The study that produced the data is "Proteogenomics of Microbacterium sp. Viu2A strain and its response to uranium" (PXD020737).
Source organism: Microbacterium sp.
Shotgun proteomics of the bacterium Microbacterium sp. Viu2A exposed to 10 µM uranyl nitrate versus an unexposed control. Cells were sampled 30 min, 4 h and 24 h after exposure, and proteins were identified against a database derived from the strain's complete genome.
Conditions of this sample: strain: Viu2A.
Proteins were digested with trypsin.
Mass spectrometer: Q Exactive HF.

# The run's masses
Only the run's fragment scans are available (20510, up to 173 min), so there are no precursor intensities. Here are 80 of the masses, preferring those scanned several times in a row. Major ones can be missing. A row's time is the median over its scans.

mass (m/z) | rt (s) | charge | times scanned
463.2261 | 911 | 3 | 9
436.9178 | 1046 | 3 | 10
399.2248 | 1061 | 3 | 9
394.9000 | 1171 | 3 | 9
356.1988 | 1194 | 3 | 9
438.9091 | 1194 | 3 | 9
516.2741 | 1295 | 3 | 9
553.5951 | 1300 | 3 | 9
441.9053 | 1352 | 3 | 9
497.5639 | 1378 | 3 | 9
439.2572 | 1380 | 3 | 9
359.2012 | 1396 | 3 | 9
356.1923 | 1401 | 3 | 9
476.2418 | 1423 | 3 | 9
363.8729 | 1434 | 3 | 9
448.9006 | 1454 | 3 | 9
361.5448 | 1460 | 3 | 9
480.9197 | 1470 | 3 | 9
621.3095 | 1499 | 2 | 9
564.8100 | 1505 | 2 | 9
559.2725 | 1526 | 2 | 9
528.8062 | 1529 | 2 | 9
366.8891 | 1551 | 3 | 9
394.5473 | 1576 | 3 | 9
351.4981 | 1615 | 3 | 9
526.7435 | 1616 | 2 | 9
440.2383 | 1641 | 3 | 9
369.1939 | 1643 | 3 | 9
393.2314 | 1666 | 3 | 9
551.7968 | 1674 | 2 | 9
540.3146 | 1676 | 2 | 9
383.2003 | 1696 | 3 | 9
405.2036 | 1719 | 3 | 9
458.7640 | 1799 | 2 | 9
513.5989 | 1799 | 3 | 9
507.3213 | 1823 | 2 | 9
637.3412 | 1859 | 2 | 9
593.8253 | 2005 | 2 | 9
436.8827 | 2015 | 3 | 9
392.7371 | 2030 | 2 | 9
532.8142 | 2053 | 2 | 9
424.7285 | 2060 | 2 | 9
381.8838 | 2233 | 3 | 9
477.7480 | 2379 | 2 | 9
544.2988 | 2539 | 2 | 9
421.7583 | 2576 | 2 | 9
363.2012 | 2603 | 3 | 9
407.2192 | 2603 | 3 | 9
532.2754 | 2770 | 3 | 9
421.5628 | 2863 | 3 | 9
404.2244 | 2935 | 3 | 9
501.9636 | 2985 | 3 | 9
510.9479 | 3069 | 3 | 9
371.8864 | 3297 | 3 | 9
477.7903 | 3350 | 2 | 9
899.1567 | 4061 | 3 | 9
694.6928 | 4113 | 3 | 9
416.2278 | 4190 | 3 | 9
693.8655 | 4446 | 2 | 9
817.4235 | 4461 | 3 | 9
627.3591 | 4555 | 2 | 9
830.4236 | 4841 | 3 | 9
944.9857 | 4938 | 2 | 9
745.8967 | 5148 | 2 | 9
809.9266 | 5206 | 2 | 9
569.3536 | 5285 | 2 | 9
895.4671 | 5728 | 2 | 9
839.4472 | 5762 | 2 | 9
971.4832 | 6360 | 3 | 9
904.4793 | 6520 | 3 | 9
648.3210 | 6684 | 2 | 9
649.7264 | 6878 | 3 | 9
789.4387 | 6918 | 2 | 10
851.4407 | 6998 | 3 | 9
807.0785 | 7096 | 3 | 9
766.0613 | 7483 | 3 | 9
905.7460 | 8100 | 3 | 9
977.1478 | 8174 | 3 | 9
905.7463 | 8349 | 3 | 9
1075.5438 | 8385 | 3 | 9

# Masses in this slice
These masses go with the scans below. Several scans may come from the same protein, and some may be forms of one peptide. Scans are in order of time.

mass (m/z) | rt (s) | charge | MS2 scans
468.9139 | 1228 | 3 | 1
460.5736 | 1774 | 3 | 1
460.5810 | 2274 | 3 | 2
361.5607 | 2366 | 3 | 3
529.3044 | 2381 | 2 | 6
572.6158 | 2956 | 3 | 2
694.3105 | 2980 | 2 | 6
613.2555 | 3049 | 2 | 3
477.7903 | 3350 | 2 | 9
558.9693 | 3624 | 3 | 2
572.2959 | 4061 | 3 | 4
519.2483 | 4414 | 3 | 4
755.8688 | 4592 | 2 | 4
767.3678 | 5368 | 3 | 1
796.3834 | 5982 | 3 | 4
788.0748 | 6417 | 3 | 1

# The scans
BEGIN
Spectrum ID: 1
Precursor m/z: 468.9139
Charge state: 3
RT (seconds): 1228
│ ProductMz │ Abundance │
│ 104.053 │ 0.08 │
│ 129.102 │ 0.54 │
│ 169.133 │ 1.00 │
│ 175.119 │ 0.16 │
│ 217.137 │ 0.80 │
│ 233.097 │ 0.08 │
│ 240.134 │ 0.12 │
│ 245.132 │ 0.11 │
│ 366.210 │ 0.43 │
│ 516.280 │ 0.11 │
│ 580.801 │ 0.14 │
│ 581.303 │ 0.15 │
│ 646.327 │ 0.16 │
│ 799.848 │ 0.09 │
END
Matched peaks:
mz,ion
217.137,a2
366.210,y6^2+
646.327,y11^2+
175.119,y1
581.303,y10^2+ isotope
580.801,y10^2+
516.280,y9^2+
245.132,b2
104.053,imm. M
First choice: LMEKGDTGRLER
Match confidence: strong

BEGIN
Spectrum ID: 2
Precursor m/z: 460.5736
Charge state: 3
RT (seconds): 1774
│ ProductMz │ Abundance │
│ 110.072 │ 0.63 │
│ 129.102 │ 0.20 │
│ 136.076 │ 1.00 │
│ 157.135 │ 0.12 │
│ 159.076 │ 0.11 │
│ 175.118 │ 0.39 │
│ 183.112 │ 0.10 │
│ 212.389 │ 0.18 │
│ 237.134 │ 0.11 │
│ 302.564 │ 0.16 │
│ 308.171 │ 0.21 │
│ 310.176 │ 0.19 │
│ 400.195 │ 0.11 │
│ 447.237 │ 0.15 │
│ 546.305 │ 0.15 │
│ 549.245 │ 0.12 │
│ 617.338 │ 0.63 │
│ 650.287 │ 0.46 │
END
Matched peaks:
mz,ion
136.076,imm. Y
617.338,y5
110.072,imm. H
650.287,b5
308.171,int(AVH)
129.102,y1-H2O
310.176,y2
447.237,y3
546.305,y4
549.245,b4
400.195,int(VHY)
237.134,int(VH)
First choice: YNRDTLAVHYK
Match confidence: very strong

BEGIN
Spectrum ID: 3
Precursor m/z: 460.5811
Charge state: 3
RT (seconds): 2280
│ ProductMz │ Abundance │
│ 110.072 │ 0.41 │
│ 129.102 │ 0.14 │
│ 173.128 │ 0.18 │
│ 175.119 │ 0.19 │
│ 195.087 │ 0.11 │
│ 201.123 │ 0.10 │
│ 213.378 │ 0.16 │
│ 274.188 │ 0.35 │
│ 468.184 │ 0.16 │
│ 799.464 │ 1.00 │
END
Matched peaks:
mz,ion
799.464,y7
110.072,imm. H
274.188,y2
175.119,y1
173.128,a2
195.087,int(GH)
201.123,b2
First choice: LSGEGHPSIVEVR
Match confidence: strong

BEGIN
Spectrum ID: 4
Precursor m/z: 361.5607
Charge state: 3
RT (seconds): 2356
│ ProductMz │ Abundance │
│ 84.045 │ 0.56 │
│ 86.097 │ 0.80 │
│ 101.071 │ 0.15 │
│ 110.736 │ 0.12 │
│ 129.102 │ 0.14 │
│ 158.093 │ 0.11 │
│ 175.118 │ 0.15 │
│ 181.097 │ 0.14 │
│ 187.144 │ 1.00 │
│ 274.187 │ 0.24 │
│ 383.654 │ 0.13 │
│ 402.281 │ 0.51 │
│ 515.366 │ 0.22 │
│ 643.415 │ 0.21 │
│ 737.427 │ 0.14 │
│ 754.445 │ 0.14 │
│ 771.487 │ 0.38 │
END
Matched peaks:
mz,ion
86.097,imm. L/I
84.045,imm. Q-NH3
402.281,y3
771.487,y6
515.366,y4
643.415,y5
101.071,imm. Q
181.097,b2-H2O
129.102,y1-H2O
754.445,y6-NH3
First choice: PTIQQLVRK
Match confidence: very strong

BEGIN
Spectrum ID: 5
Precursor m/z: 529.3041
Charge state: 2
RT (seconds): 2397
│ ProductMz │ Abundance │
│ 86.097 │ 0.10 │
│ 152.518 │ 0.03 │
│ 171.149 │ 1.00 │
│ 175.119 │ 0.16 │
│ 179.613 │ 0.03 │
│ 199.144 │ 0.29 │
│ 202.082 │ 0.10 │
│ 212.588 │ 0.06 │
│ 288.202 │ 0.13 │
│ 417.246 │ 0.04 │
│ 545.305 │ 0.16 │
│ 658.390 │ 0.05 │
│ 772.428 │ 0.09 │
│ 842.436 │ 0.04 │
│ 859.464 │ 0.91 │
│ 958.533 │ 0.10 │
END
Matched peaks:
mz,ion
171.149,a2
859.464,y7
199.144,b2
545.305,y4
175.119,y1
288.202,y2
86.097,imm. L/I
202.082,int(SN)
958.533,y8
772.428,y6
658.390,y5
417.246,y3
842.436,y7-NH3
First choice: VVSNIQEIR
Match confidence: very strong

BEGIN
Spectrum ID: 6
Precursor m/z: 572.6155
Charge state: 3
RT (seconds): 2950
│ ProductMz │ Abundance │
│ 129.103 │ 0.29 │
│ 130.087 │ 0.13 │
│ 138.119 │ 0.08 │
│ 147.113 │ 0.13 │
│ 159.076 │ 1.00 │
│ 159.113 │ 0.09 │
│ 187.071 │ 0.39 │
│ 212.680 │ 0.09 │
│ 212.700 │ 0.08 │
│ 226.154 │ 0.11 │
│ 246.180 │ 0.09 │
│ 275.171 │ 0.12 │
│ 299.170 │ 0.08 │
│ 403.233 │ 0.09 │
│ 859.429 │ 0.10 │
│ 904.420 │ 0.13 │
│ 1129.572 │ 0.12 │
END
Matched peaks:
mz,ion
159.076,a2
187.071,b2
129.103,y1-H2O
147.113,y1
904.420,y8
130.087,y1-NH3
1129.572,y10
226.154,int(PK)
246.180,y2
First choice: DAETGLPKEDEDGIVK
Match confidence: strong

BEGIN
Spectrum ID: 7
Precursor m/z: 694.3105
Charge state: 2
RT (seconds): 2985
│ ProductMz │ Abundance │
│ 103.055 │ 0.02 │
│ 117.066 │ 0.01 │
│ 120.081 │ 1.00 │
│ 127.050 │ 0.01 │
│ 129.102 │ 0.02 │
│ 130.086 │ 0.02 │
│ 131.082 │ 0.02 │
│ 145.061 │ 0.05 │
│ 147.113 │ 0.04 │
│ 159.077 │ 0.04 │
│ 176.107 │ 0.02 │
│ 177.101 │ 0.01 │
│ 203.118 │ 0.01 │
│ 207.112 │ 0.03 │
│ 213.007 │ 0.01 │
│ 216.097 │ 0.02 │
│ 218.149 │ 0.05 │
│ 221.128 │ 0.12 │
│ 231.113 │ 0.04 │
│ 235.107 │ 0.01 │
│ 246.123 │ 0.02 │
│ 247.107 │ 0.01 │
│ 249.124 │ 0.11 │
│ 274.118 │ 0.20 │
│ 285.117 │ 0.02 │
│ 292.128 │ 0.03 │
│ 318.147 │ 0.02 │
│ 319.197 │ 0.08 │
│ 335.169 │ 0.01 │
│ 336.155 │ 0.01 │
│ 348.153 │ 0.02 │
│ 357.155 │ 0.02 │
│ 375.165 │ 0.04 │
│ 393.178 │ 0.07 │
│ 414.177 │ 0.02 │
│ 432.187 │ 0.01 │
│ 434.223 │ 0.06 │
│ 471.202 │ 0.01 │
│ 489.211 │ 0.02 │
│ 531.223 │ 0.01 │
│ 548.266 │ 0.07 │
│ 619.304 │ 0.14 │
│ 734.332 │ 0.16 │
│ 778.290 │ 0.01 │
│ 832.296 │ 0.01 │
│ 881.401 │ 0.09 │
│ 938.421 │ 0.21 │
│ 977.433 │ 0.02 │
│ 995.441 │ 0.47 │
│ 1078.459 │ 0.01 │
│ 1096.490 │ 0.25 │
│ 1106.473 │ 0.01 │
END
Matched peaks:
mz,ion
120.081,imm. F
995.441,y10
1096.490,y11
938.421,y9
274.118,b3-H2O
734.332,y7
619.304,y6
221.128,int(FT-CO)
249.124,int(FT)
881.401,y8
319.197,y3
548.266,y5
393.178,b4
434.223,y4
145.061,b2
218.149,y2
147.113,y1
231.113,int(FT-H2O)
375.165,b4-H2O
159.077,int(TG)
292.128,b3
207.112,int(SF-CO)
489.211,b6-H2O
129.102,y1-H2O
131.082,int(TG-CO)
216.097,int(TGG)
318.147,int(SFT-H2O)
977.433,y10-H2O
130.086,y1-NH3
117.066,a2
336.155,int(SFT)
432.187,b5-H2O
235.107,int(SF)
127.050,b2-H2O
First choice: GSFTGGFDANDTAK
Match confidence: very strong

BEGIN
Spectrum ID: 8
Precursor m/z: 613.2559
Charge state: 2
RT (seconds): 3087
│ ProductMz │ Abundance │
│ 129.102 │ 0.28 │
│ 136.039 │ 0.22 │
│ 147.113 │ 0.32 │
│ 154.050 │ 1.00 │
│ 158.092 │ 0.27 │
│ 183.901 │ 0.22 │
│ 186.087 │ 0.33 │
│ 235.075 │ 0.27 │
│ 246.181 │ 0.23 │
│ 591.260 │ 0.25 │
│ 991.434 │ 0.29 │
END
Matched peaks:
mz,ion
147.113,y1
991.434,y8
129.102,y1-H2O
235.075,b2
591.260,y5
246.181,y2
First choice: SM[+15.9949]DWVDDDVK
Match confidence: strong

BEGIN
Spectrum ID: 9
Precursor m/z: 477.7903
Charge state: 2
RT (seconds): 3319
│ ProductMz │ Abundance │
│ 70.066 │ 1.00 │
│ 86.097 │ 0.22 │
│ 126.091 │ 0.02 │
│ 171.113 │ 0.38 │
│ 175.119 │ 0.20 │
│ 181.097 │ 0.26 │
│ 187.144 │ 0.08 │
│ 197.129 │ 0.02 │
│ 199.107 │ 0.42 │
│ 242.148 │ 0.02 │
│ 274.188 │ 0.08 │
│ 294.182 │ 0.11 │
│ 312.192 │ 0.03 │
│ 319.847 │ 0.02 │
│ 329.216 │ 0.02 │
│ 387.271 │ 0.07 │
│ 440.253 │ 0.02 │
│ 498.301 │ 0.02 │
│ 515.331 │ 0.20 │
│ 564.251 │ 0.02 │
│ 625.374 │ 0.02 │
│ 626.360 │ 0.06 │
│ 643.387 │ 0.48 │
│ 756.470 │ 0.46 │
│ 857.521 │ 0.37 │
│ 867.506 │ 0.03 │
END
Compared with scan 4, this peptide measures about 128.09 Da lighter. Shifted by that mass: that scan's y3 to 274.188 (y2 here), y4 to 387.271 (y3 here), y5 to 515.331 (y4 here), y6 to 643.387 (y5 here).
Matched peaks:
mz,ion
70.066,imm. P
643.387,y5
756.470,y6
199.107,b2
171.113,a2
857.521,y7
181.097,b2-H2O
86.097,imm. L/I
175.119,y1
515.331,y4
294.182,b3-H2O
274.188,y2
387.271,y3
626.360,y5-NH3
312.192,b3
242.148,int(IQ)
440.253,b4
498.301,y4-NH3
First choice: PTIQQLVR
Match confidence: very strong

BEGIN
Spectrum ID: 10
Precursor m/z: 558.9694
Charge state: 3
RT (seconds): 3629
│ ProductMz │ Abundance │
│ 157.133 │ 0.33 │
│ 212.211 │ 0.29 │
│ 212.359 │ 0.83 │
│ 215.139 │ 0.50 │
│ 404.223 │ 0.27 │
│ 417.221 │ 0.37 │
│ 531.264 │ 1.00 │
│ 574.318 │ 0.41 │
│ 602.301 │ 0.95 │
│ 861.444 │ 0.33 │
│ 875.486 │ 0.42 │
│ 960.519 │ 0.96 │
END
Matched peaks:
mz,ion
531.264,y5
960.519,b8
602.301,y6
417.221,y4
157.133,a2
861.444,b7
First choice: LAEDRYLVIANAGNR
Match confidence: strong

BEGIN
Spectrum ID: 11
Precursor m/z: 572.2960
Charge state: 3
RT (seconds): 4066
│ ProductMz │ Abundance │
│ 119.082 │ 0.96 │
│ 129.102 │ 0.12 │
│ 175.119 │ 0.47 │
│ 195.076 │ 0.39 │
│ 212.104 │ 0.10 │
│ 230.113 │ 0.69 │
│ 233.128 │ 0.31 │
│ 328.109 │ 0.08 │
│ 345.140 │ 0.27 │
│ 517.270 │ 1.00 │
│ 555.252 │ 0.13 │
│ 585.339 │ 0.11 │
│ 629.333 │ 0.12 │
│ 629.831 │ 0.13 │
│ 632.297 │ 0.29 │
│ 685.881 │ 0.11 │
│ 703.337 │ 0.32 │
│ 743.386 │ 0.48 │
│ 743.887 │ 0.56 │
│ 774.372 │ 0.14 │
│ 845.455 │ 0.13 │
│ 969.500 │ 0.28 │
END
Matched peaks:
mz,ion
517.270,y5
230.113,b2
743.887,y14^2+ isotope
743.386,y14^2+
175.119,y1
703.337,y7
632.297,y6
345.140,b3
774.372,y8
629.831,y12^2+ isotope
629.333,y12^2+
212.104,b2-H2O
First choice: TQDIVDRLAADGGVER
Match confidence: very strong

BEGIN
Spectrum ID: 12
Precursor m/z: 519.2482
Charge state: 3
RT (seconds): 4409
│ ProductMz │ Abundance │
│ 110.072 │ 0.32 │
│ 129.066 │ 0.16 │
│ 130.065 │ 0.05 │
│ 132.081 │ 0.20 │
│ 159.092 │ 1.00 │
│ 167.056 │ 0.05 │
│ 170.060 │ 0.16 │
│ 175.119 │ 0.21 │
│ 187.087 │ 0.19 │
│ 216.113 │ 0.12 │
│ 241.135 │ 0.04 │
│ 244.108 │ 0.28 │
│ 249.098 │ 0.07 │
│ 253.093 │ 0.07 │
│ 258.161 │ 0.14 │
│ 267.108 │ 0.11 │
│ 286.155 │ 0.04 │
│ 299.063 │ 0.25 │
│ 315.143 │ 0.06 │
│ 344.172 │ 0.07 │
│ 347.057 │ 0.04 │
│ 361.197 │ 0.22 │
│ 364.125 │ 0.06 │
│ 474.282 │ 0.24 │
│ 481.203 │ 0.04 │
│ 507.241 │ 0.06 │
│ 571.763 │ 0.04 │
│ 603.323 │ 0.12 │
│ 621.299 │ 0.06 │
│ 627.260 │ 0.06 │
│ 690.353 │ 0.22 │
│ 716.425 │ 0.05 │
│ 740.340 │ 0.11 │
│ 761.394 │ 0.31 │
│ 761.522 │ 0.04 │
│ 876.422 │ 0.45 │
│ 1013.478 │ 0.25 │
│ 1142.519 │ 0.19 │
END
Matched peaks:
mz,ion
159.092,imm. W
876.422,y7
110.072,imm. H
761.394,y6
244.108,int(GW)
1013.478,y8
474.282,y3
361.197,y2
690.353,y5
175.119,y1
1142.519,y9
129.066,b2
258.161,int(WV-CO)
603.323,y4
216.113,int(GW-CO)
267.108,int(EH)
253.093,int(HD)
344.172,y2-NH3
249.098,int(EH-H2O)
507.241,y8^2+
315.143,b3
621.299,y10^2+
481.203,int(VEHD)
571.763,y9^2+
286.155,int(WV)
First choice: AGWVEHDASEIWR
Match confidence: very strong

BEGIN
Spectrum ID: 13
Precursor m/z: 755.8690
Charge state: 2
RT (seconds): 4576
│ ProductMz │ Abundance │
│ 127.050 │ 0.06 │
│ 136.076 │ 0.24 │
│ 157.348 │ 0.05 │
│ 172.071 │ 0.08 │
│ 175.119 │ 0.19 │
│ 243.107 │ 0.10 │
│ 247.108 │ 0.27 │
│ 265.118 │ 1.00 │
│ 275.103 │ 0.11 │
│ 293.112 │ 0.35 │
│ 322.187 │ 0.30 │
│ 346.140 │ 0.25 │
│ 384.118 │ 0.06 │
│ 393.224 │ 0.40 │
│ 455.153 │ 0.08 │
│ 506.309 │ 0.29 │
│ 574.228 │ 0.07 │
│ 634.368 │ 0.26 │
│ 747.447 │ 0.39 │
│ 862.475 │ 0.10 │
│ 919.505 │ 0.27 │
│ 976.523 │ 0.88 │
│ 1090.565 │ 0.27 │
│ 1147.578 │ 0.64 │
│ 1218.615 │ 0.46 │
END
Matched peaks:
mz,ion
265.118,a2
976.523,y9
1147.578,y11
1218.615,y12
393.224,y3
747.447,y6
293.112,b2
322.187,y2
506.309,y4
1090.565,y10
919.505,y8
634.368,y5
346.140,b3-H2O
136.076,imm. Y
175.119,y1
275.103,b2-H2O
862.475,y7
243.107,int(AGN)
172.071,int(GN)
574.228,b6-H2O
First choice: EYAGNGGDLQLAFR
Match confidence: very strong

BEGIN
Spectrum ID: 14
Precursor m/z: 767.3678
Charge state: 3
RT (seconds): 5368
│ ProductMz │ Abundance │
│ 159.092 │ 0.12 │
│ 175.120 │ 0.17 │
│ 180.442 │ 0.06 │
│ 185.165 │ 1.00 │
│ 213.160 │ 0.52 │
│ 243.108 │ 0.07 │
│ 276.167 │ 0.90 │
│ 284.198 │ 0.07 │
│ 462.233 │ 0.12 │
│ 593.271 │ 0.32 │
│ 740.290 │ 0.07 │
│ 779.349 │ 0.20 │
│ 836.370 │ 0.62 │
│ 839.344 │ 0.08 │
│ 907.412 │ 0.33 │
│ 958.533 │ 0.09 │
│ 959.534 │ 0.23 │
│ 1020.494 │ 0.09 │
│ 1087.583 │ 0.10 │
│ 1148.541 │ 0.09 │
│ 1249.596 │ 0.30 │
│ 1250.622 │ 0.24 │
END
Matched peaks:
mz,ion
185.165,a2
276.167,y2
836.370,y7
213.160,b2
907.412,y8
593.271,y5
1249.596,y11
779.349,y6
175.120,y1
159.092,imm. W
462.233,y4
1148.541,y10
1020.494,y9
First choice: VLESEQEHVTQLAGWMADTR
Match confidence: very strong

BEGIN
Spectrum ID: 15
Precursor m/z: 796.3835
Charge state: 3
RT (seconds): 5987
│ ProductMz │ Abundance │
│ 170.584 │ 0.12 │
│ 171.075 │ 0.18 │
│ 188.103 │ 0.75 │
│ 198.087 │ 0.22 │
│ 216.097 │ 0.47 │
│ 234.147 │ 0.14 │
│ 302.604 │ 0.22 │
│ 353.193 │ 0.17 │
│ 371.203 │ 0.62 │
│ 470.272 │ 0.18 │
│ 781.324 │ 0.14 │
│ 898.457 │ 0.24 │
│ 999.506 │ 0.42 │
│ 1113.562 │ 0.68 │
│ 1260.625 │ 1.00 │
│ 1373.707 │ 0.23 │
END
Matched peaks:
mz,ion
1260.625,y11
188.103,a2
1113.562,y10
371.203,y3
216.097,b2
999.506,y9
898.457,y8
1373.707,y12
198.087,b2-H2O
470.272,y4
353.193,y3-H2O
234.147,y2
First choice: NTYGTGC[+57.0215]FLIFNTGEEIVHSK
Match confidence: strong

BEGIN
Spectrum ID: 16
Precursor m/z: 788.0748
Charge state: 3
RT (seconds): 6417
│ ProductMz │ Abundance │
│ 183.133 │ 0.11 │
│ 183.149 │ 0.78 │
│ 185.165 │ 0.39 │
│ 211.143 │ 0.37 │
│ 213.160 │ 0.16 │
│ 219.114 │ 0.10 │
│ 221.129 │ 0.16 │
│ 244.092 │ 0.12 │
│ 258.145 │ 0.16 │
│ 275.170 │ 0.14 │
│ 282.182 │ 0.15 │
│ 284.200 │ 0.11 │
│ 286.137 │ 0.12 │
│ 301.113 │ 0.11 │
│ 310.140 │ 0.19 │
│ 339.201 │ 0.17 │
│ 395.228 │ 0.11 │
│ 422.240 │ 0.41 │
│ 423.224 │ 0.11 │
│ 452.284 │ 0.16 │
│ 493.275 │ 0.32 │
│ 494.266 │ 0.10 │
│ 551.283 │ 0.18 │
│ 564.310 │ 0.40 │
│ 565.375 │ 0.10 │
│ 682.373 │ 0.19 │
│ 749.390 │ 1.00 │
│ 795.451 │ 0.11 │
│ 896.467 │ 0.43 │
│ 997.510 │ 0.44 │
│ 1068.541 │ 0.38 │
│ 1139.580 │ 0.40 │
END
Matched peaks:
mz,ion
749.390,y7
183.149,int(PI-CO)
997.510,y9
422.240,y3
564.310,y5
1139.580,y11
1068.541,y10
211.143,int(PI)
493.275,y4
682.373,b7
310.140,b3-H2O
551.283,b6-H2O
339.201,int(PIAG)
258.145,y2-NH3
452.284,int(PIAGI)
282.182,int(PIA)
275.170,y2
244.092,int(DQ)
286.137,int(LGD)
423.224,b4-H2O
795.451,b8
301.113,int(GDQ)
First choice: ETPIAGILGDQQAATFGQAAFQK
Match confidence: very strong

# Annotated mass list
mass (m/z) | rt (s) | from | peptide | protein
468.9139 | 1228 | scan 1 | LMEKGDTGRLER | galU
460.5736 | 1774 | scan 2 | YNRDTLAVHYK | uvrA
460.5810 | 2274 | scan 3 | LSGEGHPSIVEVR | ligA1
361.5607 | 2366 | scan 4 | PTIQQLVRK | rpsL
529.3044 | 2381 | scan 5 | VVSNIQEIR | glmS
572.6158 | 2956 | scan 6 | DAETGLPKEDEDGIVK | ligA1
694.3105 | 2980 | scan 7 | GSFTGGFDANDTAK | BMP family ABC transporter substrate-binding protein (A0ACD4B9L2)
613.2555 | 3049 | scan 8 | SM[+15.9949]DWVDDDVK | glpK
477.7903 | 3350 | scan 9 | PTIQQLVR | rpsL
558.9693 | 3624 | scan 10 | LAEDRYLVIANAGNR | gcvT
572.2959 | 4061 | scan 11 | TQDIVDRLAADGGVER | glpK
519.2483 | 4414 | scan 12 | AGWVEHDASEIWR | glpK
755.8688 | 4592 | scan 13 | EYAGNGGDLQLAFR | glmS
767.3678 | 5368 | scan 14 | VLESEQEHVTQLAGWMADTR | glmS
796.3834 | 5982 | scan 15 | NTYGTGC[+57.0215]FLIFNTGEEIVHSK | glpK
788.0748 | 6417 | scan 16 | ETPIAGILGDQQAATFGQAAFQK | glpK

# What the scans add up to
- Scans 3 and 6: 2 peptides of DNA ligase (ligA1, A0A4Y4B5C3, Microbacterium maritypicum). These scans cover residues 163-175 and 542-557 of its 777 residues.
- Scans 4 and 9: 2 peptides of Small ribosomal subunit protein uS12 (rpsL, A0A147F007, Microbacterium testaceum). These scans cover residues 2-10 of its 122 residues.
- Scans 5, 13 and 14: 3 peptides of Glutamine--fructose-6-phosphate aminotransferase [isomerizing] (glmS, A0AAD3ZYG9, Microbacterium maritypicum). These scans cover residues 138-151, 449-468 and 536-544 of its 615 residues.
- Scans 8, 11, 12, 15 and 16: 5 peptides of Glycerol kinase (glpK, A0AAD4A061, Microbacterium maritypicum). These scans cover residues 41-53, 107-122, 237-259, 264-284 and 495-504 of its 504 residues.